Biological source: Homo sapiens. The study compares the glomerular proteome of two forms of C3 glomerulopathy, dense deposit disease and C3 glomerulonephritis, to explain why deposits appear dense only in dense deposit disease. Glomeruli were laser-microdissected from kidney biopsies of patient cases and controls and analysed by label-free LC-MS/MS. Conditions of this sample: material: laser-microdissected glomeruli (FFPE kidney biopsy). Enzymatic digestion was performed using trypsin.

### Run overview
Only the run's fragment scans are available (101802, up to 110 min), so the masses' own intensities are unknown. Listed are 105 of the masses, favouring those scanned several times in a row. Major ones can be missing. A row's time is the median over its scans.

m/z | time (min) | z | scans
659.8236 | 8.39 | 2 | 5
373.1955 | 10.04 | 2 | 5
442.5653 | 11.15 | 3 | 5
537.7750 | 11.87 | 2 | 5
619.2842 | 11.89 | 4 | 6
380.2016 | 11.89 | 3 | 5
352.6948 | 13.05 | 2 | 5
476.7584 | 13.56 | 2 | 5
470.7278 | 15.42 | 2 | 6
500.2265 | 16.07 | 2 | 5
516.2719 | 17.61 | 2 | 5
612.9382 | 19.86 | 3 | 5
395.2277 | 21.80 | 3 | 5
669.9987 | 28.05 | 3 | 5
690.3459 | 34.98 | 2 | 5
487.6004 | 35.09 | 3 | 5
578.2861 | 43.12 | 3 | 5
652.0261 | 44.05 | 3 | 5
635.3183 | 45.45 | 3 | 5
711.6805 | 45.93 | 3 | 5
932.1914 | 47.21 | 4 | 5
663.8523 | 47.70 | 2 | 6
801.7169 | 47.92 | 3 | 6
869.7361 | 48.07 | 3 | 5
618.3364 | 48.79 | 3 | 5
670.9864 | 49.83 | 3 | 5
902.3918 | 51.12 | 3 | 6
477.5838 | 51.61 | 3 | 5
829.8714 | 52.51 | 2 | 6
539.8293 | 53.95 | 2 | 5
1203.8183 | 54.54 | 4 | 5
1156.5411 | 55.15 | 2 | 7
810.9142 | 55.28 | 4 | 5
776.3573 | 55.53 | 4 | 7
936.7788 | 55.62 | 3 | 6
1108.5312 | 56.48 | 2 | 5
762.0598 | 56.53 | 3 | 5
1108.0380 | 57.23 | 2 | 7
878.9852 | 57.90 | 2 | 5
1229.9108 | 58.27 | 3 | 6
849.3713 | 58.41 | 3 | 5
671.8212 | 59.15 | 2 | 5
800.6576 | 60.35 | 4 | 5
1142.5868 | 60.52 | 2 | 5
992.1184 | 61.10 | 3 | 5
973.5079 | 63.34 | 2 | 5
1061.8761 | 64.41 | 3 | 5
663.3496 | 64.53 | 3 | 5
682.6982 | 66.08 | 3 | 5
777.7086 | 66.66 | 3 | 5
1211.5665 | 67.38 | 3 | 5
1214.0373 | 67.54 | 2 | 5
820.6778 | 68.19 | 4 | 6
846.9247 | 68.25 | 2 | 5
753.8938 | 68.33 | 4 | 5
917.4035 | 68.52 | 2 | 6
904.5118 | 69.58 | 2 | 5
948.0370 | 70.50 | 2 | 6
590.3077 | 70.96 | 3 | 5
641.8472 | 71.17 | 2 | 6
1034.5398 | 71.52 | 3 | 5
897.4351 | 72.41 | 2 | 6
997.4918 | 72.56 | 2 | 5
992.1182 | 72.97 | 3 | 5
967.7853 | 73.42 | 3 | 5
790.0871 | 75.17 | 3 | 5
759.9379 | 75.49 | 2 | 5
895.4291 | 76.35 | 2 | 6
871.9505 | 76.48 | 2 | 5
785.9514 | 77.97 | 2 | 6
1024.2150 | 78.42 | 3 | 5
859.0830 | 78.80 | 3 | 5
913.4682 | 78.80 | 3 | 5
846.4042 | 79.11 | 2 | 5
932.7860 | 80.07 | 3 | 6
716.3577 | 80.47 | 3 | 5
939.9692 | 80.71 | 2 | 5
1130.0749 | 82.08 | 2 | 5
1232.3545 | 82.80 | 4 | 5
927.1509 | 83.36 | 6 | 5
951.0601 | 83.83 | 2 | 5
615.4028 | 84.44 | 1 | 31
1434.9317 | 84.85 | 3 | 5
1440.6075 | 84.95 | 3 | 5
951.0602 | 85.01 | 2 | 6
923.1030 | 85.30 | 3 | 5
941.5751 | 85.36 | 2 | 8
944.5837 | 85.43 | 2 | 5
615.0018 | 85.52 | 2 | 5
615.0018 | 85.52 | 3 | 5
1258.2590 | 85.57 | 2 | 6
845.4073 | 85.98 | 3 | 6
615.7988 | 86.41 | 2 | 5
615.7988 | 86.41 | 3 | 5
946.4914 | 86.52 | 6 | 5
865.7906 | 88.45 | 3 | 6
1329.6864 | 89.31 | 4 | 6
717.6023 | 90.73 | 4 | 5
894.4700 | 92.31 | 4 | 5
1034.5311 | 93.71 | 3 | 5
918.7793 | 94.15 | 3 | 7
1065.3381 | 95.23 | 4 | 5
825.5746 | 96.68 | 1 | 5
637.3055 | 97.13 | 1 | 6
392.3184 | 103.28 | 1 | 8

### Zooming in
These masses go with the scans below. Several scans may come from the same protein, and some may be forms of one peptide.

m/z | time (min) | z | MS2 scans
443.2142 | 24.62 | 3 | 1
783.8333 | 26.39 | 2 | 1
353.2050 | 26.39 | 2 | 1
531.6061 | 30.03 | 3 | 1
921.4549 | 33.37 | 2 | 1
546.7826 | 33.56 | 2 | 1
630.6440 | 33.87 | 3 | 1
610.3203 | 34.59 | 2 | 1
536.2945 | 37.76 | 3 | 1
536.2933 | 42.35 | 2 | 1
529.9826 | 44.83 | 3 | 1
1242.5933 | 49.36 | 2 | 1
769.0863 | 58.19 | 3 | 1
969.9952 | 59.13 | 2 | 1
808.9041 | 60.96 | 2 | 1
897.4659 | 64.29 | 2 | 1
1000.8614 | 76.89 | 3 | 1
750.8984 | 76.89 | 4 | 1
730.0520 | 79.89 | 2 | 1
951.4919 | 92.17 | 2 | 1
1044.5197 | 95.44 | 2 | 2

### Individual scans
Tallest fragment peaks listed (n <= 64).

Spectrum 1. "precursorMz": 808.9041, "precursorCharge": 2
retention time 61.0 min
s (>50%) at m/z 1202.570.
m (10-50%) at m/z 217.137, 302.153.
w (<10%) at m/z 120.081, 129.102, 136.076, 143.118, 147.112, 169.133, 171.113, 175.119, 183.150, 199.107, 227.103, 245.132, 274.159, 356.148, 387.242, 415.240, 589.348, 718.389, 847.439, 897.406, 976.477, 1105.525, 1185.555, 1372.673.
Leading candidate: IMGIPEEEQ(deam)MGLLR (confidence 99%)
From: Myosin-9 (MYH9, P35579)
Assignments:
175.119	y1+
589.348	y5+
718.389	y6+
847.439	y7+
976.477	y8+
1105.525	y9+
1202.570	y10+
1372.673	y12+
245.132	b2+
302.153	b3+
415.240	b4+
1185.555	y10-NH3+
217.137	a2+
274.159	a3+
387.242	a4+
143.118	int. GI-CO
171.113	int. GI
199.107	int. PE-CO
227.103	int. PE
356.148	int. PEE

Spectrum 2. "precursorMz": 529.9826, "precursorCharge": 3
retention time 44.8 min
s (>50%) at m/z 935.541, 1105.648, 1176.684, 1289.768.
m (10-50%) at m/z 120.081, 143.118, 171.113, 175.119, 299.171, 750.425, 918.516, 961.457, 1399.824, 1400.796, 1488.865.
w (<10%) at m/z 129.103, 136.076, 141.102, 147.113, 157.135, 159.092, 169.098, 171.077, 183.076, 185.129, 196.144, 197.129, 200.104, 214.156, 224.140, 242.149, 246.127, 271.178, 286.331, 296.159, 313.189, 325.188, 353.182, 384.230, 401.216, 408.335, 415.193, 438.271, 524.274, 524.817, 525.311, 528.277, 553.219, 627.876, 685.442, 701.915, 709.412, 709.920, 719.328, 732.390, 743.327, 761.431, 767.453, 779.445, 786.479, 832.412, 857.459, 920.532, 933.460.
Leading candidate: VAQLAGLPAPLRPER (confidence 99%)
From: Dendrin (DDN, O94850)
Assignments:
175.119	y1+
401.216	y3+
767.453	y6+
384.230	y6++
935.541	y8+
524.817	y9++
1105.648	y10+
1176.684	y11+
1289.768	y12+
709.412	y13++
1488.865	y14+
171.113	b2+
299.171	b3+
750.425	y6-NH3+
918.516	y8-NH3+
1399.824	y13-H2O+
1400.796	y13-NH3+
143.118	a2+
271.178	a3+
141.102	int. PA-CO
157.135	int. LA-CO
169.098	int. PA
185.129	int. LA
200.104	int. AQ
214.156	int. QL-CO
242.149	int. QL
313.189	int. AQL
709.920	y13++ 13C

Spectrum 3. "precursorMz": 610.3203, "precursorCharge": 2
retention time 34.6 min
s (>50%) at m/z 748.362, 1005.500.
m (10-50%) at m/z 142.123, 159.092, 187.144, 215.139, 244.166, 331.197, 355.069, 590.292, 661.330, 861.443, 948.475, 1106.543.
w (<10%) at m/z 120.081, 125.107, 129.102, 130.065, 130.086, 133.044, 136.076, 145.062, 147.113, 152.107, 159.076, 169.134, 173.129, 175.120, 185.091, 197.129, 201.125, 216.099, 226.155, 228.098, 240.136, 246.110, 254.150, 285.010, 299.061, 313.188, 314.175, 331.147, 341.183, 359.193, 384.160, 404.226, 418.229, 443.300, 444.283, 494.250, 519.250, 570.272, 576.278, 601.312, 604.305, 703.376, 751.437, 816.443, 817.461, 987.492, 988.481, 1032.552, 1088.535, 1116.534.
Leading candidate: LTGSLSGWSSPK (confidence 99%)
From: Aconitate hydratase, mitochondrial (ACO2, Q99798)
Assignments:
147.113	y1+
244.166	y2+
331.197	y3+
418.229	y4+
604.305	y5+
661.330	y6+
748.362	y7+
861.443	y8+
948.475	y9+
1005.500	y10+
1106.543	y11+
215.139	b2+
359.193	b4+
129.102	y1-H2O+
130.086	y1-NH3+
226.155	y2-H2O+
313.188	y3-H2O+
314.175	y3-NH3+
987.492	y10-H2O+
988.481	y10-NH3+
494.250	y10-H2O++
1088.535	y11-H2O+
197.129	b2-H2O+
254.150	b3-H2O+
341.183	b4-H2O+
187.144	a2+
601.312	precursor-H2O++
145.062	int. GS
159.076	int. TG
173.129	int. SL-CO
185.091	int. SP
201.125	int. SL
228.098	int. TGS-H2O
246.110	int. TGS
159.092	immonium W

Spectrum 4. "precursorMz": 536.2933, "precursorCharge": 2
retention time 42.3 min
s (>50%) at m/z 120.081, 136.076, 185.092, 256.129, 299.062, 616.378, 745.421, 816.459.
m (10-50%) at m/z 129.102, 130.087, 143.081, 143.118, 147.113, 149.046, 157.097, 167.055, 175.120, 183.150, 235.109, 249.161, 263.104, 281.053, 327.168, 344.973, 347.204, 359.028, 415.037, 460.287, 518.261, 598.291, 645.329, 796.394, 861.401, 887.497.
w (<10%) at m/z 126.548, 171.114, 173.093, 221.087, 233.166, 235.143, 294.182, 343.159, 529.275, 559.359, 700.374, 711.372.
Leading candidate: (ac)-AAAAEGVLATR (confidence 99%)
From: Biogenesis of lysosome-related organelles complex 1 subunit 2 (BLOC1S2, Q6QNY1)
Assignments:
175.120	y1+
347.204	y3+
460.287	y4+
559.359	y5+
616.378	y6+
745.421	y7+
816.459	y8+
887.497	y9+
185.092	b2+
256.129	b3+
327.168	b4+
157.097	a2+
143.081	int. AA
173.093	int. AT
343.159	int. AAAE

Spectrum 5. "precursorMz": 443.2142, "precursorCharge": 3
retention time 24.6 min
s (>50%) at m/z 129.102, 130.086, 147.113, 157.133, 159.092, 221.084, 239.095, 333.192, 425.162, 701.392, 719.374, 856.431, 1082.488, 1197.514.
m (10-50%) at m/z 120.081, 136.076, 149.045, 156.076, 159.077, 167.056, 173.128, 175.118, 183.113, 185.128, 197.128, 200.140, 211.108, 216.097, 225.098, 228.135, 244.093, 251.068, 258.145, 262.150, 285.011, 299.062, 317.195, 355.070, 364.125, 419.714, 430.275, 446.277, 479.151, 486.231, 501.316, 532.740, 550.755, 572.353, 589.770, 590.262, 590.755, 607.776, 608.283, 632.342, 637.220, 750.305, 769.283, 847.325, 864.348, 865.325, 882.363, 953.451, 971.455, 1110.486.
Leading candidate: LNEN(deam)HSGELWK (confidence 98%)
From: Scaffold protein ILK (ILK, Q13418)
Assignments:
147.113	y1+
333.192	y2+
446.277	y3+
632.342	y5+
719.374	y6+
856.431	y7+
971.455	y8+
486.231	y8++
550.755	y9++
607.776	y10++
228.135	b2+
882.363	b8+
129.102	y1-H2O+
130.086	y1-NH3+
419.714	y7-H2O++
953.451	y8-H2O+
1082.488	y9-H2O+
1197.514	y10-NH3+
211.108	b2-NH3+
864.348	b8-H2O+
865.325	b8-NH3+
200.140	a2+
216.097	int. NE-CO
225.098	int. HS
244.093	int. NE
159.092	immonium W
608.283	y10++ 13C

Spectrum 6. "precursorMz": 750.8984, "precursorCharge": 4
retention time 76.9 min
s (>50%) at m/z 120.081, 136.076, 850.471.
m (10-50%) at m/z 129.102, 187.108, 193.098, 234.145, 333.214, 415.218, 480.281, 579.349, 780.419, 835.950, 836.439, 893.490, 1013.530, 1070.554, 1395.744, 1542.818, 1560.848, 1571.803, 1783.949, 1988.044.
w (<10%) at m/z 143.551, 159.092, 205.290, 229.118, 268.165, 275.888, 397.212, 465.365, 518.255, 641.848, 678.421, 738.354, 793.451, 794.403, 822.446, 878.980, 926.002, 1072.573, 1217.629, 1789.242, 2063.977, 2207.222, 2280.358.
Leading candidate: VSVEVEKPREELFQLFGYGDVVFVSK (confidence 99%)
From: Ketohexokinase (KHK, P50053)
Assignments:
234.145	y2+
333.214	y3+
480.281	y4+
579.349	y5+
678.421	y6+
793.451	y7+
850.471	y8+
1013.530	y9+
1070.554	y10+
1217.629	y11+
187.108	b2+
415.218	b4+
641.848	b11++
1395.744	b12+
1542.818	b13+
835.950	b14++
1783.949	b15+
1988.044	b17+
129.102	y1-H2O+
794.403	y14-H2O++
268.165	b3-H2O+
397.212	b4-H2O+
229.118	int. VE
120.081	immonium F
136.076	immonium Y

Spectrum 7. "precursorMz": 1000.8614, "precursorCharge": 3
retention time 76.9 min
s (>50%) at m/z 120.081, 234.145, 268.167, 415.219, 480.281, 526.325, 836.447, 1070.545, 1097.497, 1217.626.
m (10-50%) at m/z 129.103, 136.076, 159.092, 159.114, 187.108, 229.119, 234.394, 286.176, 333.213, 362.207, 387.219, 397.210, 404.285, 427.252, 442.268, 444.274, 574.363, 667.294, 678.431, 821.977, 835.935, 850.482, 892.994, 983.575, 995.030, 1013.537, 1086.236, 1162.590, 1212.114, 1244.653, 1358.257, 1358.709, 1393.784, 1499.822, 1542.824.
The same neutral mass as scan 6, in a different charge state and at about the same time. Shared peaks include that scan's y2+, y3+, y4+, y6+, y8+, y9+, y10+ and y11+.
Leading candidate: VSVEVEKPREELFQLFGYGDVVFVSK (confidence 99%)
From: Ketohexokinase (KHK, P50053)
Assignments:
234.145	y2+
333.213	y3+
480.281	y4+
678.431	y6+
850.482	y8+
1013.537	y9+
1070.545	y10+
1217.626	y11+
187.108	b2+
286.176	b3+
415.219	b4+
1542.824	b13+
835.935	b14++
129.103	y1-H2O+
268.167	b3-H2O+
397.210	b4-H2O+
159.114	a2+
229.119	int. VE
120.081	immonium F
136.076	immonium Y

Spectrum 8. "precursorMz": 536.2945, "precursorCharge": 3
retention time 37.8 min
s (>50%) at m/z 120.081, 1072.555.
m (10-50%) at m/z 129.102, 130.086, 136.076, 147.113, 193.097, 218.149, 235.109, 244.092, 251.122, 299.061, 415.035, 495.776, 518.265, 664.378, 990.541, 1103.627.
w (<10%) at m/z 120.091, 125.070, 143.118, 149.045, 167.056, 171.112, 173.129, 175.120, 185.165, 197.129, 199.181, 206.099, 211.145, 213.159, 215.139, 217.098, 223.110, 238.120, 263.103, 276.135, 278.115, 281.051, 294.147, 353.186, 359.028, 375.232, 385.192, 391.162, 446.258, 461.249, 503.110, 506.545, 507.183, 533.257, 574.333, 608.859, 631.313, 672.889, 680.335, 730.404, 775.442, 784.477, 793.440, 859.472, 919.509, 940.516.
Leading candidate: FDQLLAEEK(me)TISAK (confidence 60%); alternatively FDQLLAE(me)EKTISAK (confidence 15%); alternatively FDQLLAEE(me)KTISAK (confidence 15%)
The doubt is over which residue is modified.
From: Myosin-9 (MYH9, P35579)
Assignments under the best match:
147.113	y1+
218.149	y2+
919.509	y8+
990.541	y9+
495.776	y9++
1103.627	y10+
608.859	y11++
672.889	y12++
730.404	y13++
263.103	b2+
391.162	b3+
129.102	y1-H2O+
130.086	y1-NH3+
664.378	y12-NH3++
235.109	a2+
120.081	immonium F

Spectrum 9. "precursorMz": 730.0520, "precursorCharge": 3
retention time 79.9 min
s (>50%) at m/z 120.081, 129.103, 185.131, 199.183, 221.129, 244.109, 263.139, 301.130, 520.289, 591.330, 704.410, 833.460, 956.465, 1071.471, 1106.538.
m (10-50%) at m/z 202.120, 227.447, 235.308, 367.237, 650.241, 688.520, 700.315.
Leading candidate: GWGVSVVVGVAASGEEIATRPF (confidence 90%)
From: Alcohol dehydrogenase class-3 (ADH5, P11766)
Assignments:
263.139	y2+
520.289	y4+
591.330	y5+
704.410	y6+
833.460	y7+
244.109	b2+
301.130	b3+
185.131	int. IA
120.081	immonium F

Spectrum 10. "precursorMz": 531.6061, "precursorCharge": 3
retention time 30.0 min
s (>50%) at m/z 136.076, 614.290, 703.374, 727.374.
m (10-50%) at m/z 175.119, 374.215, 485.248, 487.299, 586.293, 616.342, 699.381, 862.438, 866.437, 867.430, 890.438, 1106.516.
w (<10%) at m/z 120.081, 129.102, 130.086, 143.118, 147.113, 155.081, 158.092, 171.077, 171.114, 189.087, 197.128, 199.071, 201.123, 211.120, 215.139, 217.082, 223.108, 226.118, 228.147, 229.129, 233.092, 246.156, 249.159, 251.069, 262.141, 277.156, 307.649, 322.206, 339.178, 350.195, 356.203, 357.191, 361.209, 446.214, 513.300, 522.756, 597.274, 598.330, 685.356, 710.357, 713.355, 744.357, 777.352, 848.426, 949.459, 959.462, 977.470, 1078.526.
Leading candidate: ARQEELYSELQAR (confidence 99%)
From: Plectin (PLEC, Q15149)
Assignments:
175.119	y1+
246.156	y2+
374.215	y3+
487.299	y4+
616.342	y5+
703.374	y6+
866.437	y7+
228.147	b2+
356.203	b3+
485.248	b4+
614.290	b5+
307.649	b5++
727.374	b6+
890.438	b7+
977.470	b8+
1106.516	b9+
158.092	y1-NH3+
229.129	y2-NH3+
357.191	y3-NH3+
598.330	y5-H2O+
848.426	y7-H2O+
211.120	b2-NH3+
339.178	b3-NH3+
959.462	b8-H2O+
586.293	a5+
699.381	a6+
862.438	a7+
189.087	int. SE-CO
199.071	int. SE-H2O
217.082	int. SE
249.159	int. LY-CO
277.156	int. LY
136.076	immonium Y

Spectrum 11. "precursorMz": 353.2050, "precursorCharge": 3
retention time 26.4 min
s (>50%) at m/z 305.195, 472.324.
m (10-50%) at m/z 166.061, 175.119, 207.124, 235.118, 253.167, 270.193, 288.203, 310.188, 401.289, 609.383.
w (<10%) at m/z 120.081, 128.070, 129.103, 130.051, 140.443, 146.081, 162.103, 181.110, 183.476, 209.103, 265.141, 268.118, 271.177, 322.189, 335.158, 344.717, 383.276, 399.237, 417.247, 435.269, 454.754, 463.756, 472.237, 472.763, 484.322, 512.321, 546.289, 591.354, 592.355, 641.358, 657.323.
Leading candidate: LRIEEEIR (confidence 99%)
From: Plectin (PLEC, Q15149)
Assignments:
175.119	y1+
288.203	y2+
417.247	y3+
546.289	y4+
472.763	y7++
270.193	b2+
383.276	b3+
512.321	b4+
641.358	b5+
271.177	y2-NH3+
399.237	y3-H2O+
657.323	y5-H2O+
463.756	y7-H2O++
253.167	b2-NH3+
484.322	a4+

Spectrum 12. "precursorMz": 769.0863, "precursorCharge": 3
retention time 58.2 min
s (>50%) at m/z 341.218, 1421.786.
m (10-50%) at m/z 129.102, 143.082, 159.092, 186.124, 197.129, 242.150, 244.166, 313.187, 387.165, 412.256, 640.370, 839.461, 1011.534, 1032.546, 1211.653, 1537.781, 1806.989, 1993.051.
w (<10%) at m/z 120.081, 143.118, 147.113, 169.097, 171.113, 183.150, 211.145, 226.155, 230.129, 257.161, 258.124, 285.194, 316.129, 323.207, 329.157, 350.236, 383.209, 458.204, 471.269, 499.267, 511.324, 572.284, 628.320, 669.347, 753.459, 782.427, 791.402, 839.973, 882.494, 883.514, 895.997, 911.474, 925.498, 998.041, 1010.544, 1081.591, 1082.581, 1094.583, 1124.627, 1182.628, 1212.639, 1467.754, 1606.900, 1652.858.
Leading candidate: AAVAWEAGKPLSIEEIEVAPPK (confidence 99%)
From: Alcohol dehydrogenase class-3 (ADH5, P11766)
Assignments:
147.113	y1+
244.166	y2+
341.218	y3+
171.113	y3++
412.256	y4+
511.324	y5+
640.370	y6+
753.459	y7+
882.494	y8+
1011.534	y9+
1124.627	y10+
1211.653	y11+
1421.786	y13+
1606.900	y15+
1806.989	y17+
1993.051	y18+
1032.546	y19++
143.082	b2+
242.150	b3+
313.187	b4+
499.267	b5+
129.102	y1-H2O+
226.155	y2-H2O+
323.207	y3-H2O+
285.194	a4+
471.269	a5+
169.097	int. AP
183.150	int. PL-CO
186.124	int. GK
211.145	int. PL
230.129	int. AW-CO
257.161	int. AGK
258.124	int. AW
316.129	int. WE
387.165	int. AWE
458.204	int. AWEA
669.347	int. PLSIEE
159.092	immonium W

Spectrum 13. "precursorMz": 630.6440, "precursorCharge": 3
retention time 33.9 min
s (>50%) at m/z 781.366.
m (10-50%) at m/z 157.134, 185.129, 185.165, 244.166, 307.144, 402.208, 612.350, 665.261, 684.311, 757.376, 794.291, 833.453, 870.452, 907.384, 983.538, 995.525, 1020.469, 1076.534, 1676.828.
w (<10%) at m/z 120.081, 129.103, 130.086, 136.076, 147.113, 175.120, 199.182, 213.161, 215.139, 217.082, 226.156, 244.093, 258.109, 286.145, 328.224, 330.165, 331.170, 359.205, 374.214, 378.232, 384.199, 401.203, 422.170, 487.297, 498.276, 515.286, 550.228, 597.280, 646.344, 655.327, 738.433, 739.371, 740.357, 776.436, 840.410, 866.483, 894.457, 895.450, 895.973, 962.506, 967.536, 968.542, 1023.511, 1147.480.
Leading candidate: KLEEEQIILEDQN(deam)C(cam)K (confidence 95%)
From: Myosin-9 (MYH9, P35579)
Assignments:
147.113	y1+
307.144	y2+
422.170	y3+
550.228	y4+
665.261	y5+
794.291	y6+
907.384	y7+
1020.469	y8+
757.376	b6+
870.452	b7+
983.538	b8+
129.103	y1-H2O+
130.086	y1-NH3+
739.371	b6-H2O+
740.357	b6-NH3+

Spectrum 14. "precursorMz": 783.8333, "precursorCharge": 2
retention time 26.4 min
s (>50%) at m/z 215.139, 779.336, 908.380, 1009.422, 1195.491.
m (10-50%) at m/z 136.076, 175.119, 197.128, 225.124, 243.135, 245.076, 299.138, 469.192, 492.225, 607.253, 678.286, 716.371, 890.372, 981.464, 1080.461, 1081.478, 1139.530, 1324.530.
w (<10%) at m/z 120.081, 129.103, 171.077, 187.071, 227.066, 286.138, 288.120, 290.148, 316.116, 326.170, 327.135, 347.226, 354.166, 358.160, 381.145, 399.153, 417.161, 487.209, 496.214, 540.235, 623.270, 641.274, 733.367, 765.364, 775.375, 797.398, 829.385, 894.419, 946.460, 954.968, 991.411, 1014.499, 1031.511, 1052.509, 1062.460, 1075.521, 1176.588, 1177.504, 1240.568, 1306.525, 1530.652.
Leading candidate: ELEDATETADAMN(deam)R (confidence 99%)
From: Myosin-9 (MYH9, P35579)
Assignments:
175.119	y1+
290.148	y2+
492.225	y4+
607.253	y5+
678.286	y6+
779.336	y7+
908.380	y8+
1009.422	y9+
1080.461	y10+
1195.491	y11+
1324.530	y12+
243.135	b2+
487.209	b4+
890.372	y8-H2O+
991.411	y9-H2O+
496.214	y9-H2O++
1062.460	y10-H2O+
1306.525	y12-H2O+
225.124	b2-H2O+
354.166	b3-H2O+
469.192	b4-H2O+
540.235	b5-H2O+
641.274	b6-H2O+
215.139	a2+
187.071	int. DA
227.066	int. ED-H2O
245.076	int. ED
288.120	int. DAT
316.116	int. EDA
358.160	int. LED
417.161	int. EDAT

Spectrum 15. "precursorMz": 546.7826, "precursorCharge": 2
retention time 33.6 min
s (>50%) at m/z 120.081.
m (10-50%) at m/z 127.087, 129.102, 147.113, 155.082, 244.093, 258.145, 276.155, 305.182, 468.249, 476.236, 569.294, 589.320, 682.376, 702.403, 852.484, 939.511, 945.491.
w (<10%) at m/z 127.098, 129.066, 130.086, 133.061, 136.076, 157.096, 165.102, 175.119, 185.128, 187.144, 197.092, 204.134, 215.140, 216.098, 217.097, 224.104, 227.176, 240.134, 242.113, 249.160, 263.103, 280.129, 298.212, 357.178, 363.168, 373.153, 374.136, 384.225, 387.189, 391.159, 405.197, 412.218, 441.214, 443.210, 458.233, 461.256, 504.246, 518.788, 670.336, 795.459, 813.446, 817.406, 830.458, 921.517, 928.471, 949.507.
Leading candidate: FDQLLAEEK (confidence 99%)
From: Myosin-9 (MYH9, P35579) (or a close relative)
Assignments:
147.113	y1+
276.155	y2+
405.197	y3+
476.236	y4+
589.320	y5+
702.403	y6+
830.458	y7+
945.491	y8+
263.103	b2+
391.159	b3+
504.246	b4+
817.406	b7+
129.102	y1-H2O+
130.086	y1-NH3+
258.145	y2-H2O+
387.189	y3-H2O+
928.471	y8-NH3+
373.153	b3-H2O+
374.136	b3-NH3+
363.168	a3+
185.128	int. LA
216.098	int. DQ-CO
227.176	int. LL
244.093	int. DQ
298.212	int. LLA
357.178	int. DQL
443.210	int. LAEE
120.081	immonium F
Probably mixed in: GPSGLLTYTGK, charge 2, m/z 547.30; its peaks: b2+ 155.082, y2+ 204.134, b3+ 242.113, y3+ 305.182, b5+ 412.218, y4+ 468.249, y5+ 569.294, y6+ 682.376, y7+ 795.459, y8+ 852.484, y9+ 939.511

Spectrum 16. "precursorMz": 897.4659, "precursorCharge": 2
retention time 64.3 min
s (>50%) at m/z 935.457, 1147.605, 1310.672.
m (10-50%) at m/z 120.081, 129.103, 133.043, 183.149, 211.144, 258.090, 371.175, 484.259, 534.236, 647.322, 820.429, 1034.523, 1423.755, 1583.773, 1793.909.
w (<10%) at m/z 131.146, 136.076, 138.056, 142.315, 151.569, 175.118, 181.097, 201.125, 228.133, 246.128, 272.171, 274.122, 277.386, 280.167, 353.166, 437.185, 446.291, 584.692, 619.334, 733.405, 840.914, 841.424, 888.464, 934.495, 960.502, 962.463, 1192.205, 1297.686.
Leading candidate: LPC(cam)IYLVDSGGAYLPR (confidence 99%)
From: Methylcrotonoyl-CoA carboxylase beta chain, mitochondrial (MCCC2, Q9HCC0)
Assignments:
175.118	y1+
272.171	y2+
820.429	y8+
935.457	y9+
1034.523	y10+
1147.605	y11+
1310.672	y12+
1423.755	y13+
1583.773	y14+
211.144	b2+
371.175	b3+
484.259	b4+
647.322	b5+
353.166	b3-H2O+
183.149	a2+
888.464	precursor-H2O++
246.128	int. C(cam)I-CO
258.090	int. PC(cam)
274.122	int. C(cam)I
437.185	int. C(cam)IY
534.236	int. PC(cam)IY
133.043	immonium C(cam)
136.076	immonium Y

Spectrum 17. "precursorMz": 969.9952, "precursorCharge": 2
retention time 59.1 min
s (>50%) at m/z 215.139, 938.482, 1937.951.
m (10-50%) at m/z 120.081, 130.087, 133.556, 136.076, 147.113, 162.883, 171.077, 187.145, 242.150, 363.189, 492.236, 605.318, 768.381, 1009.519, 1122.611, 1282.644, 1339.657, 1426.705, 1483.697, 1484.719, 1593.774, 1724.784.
Leading candidate: TLLQGSGC(cam)LAGIYLEDTK (confidence 99%)
From: Plectin (PLEC, Q15149)
Assignments:
147.113	y1+
363.189	y3+
492.236	y4+
605.318	y5+
768.381	y6+
938.482	y8+
1009.519	y9+
1122.611	y10+
1282.644	y11+
1339.657	y12+
1426.705	y13+
1483.697	y14+
215.139	b2+
130.087	y1-NH3+
1593.774	y15-H2O+
187.145	a2+
242.150	int. LQ
136.076	immonium Y

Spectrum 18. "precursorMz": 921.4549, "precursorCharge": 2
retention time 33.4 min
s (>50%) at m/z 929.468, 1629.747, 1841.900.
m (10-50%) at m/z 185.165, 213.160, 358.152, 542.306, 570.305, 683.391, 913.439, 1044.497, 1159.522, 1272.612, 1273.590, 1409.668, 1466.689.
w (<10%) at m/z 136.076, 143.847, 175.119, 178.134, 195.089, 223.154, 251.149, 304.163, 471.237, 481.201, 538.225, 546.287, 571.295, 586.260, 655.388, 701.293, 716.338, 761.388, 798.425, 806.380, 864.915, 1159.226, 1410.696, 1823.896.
Leading candidate: IVYGHLDDPASQEIER (confidence 99%)
From: Aconitate hydratase, mitochondrial (ACO2, Q99798)
Assignments:
175.119	y1+
304.163	y2+
546.287	y4+
761.388	y6+
929.468	y8+
1044.497	y9+
1159.522	y10+
1272.612	y11+
1409.668	y12+
1466.689	y13+
1629.747	y14+
864.915	y15++
213.160	b2+
570.305	b5+
683.391	b6+
798.425	b7+
913.439	b8+
806.380	y14-H2O++
185.165	a2+
542.306	a5+
1841.900	precursor+
195.089	int. GH
223.154	int. HL-CO
251.149	int. HL
358.152	int. YGH
471.237	int. YGHL
136.076	immonium Y

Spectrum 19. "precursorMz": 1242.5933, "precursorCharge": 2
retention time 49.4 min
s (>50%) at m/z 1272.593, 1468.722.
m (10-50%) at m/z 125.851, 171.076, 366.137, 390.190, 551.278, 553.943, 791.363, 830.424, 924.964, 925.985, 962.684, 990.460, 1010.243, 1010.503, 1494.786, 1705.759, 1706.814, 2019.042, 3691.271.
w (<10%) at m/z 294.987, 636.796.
Leading candidate: MWESRSHTLAQC(cam)LGFQEFQK picked at isotope +1 (confidence 55%)
From: Spectrin beta chain, erythrocytic (SPTB, P11277), if the peptide is right
Assignments:
551.278	y4+
1468.722	y12+
1706.814	y14+
1010.503	y17-NH3++

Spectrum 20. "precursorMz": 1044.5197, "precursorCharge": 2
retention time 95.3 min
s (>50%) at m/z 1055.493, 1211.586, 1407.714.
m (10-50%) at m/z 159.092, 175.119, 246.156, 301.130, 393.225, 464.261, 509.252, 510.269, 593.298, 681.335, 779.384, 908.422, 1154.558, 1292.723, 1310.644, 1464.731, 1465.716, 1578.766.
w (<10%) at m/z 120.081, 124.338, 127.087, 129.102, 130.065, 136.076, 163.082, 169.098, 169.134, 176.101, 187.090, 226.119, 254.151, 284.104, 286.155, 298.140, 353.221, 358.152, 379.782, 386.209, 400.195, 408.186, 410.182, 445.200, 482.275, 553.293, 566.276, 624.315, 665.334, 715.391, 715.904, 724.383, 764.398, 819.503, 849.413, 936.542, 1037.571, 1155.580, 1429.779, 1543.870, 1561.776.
Leading candidate: (pyro)-QIVWNGPVGVFEWEAFAR (confidence 99%)
From: Phosphoglycerate kinase 1 (PGK1, P00558)
Assignments:
175.119	y1+
246.156	y2+
393.225	y3+
464.261	y4+
593.298	y5+
779.384	y6+
908.422	y7+
1055.493	y8+
1154.558	y9+
1211.586	y10+
1310.644	y11+
1407.714	y12+
1464.731	y13+
1578.766	y14+
510.269	b4+
624.315	b5+
681.335	b6+
482.275	a4+
254.151	int. GPV
286.155	int. VW
301.130	int. WN
358.152	int. WNG
400.195	int. VWN
120.081	immonium F
159.092	immonium W

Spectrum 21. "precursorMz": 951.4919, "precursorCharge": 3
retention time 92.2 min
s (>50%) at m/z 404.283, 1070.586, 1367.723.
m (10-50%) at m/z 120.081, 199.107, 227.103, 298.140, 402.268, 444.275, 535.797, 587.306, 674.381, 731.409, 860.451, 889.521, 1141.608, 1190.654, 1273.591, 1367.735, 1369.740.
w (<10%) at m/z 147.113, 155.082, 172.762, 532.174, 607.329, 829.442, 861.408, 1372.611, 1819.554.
Leading candidate: TDSGLILEWEEVIPEAPLEGPLGPYK (confidence 90%)
From: Tyrosine-protein kinase receptor TYRO3 (TYRO3, Q06418)
Assignments:
147.113	y1+
674.381	y6+
731.409	y7+
860.451	y8+
1070.586	y10+
535.797	y10++
1141.608	y11+
1367.723	y13+
587.306	b6+
829.442	b8+
1273.591	b11+
155.082	int. GP
199.107	int. PE-CO
227.103	int. PE
298.140	int. PEA

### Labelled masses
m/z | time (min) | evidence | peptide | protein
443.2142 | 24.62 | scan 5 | LNEN(deam)HSGELWK | ILK
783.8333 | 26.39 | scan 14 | ELEDATETADAMN(deam)R | MYH9
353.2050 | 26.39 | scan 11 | LRIEEEIR | PLEC
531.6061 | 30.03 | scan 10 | ARQEELYSELQAR | PLEC
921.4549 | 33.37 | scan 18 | IVYGHLDDPASQEIER | ACO2
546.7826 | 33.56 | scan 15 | FDQLLAEEK | MYH9 (or a close relative)
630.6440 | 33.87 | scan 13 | KLEEEQIILEDQN(deam)C(cam)K | MYH9
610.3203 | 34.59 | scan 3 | LTGSLSGWSSPK | ACO2
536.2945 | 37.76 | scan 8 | FDQLLAEEK(me)TISAK (site uncertain) | MYH9
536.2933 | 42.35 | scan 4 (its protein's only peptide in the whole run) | (ac)-AAAAEGVLATR | BLOC1S2 (rests on one peptide)
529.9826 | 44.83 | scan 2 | VAQLAGLPAPLRPER | DDN
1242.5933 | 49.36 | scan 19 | MWESRSHTLAQC(cam)LGFQEFQK picked at isotope +1 (uncertain) | SPTB, if the peptide is right
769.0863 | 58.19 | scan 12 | AAVAWEAGKPLSIEEIEVAPPK | ADH5
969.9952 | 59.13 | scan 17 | TLLQGSGC(cam)LAGIYLEDTK | PLEC
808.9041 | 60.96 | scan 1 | IMGIPEEEQ(deam)MGLLR | MYH9
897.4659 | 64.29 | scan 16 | LPC(cam)IYLVDSGGAYLPR | MCCC2
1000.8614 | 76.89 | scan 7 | VSVEVEKPREELFQLFGYGDVVFVSK | KHK
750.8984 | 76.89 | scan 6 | VSVEVEKPREELFQLFGYGDVVFVSK | KHK
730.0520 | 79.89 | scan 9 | GWGVSVVVGVAASGEEIATRPF | ADH5
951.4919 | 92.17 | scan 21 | TDSGLILEWEEVIPEAPLEGPLGPYK | TYRO3
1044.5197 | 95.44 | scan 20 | (pyro)-QIVWNGPVGVFEWEAFAR | PGK1

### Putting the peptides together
- Scans 1, 8, 13, 14 and 15: 5 peptides of Myosin-9 (MYH9, P35579). These scans cover residues 328-341, 975-989, 1446-1459 and 1899-1912 of its 1960 residues. 1 of the peptides could also come from a close relative.
- Scans 3 and 18: 2 peptides of Aconitate hydratase, mitochondrial (ACO2, Q99798). These scans cover residues 69-84 and 234-245 of its 780 residues.
- Scans 9 and 12: 2 peptides of Alcohol dehydrogenase class-3 (ADH5, P11766). These scans cover residues 10-31 and 285-306 of its 374 residues.
- Scans 10, 11 and 17: 3 peptides of Plectin (PLEC, Q15149). These scans cover residues 1585-1592, 3356-3368 and 3486-3503 of its 4684 residues.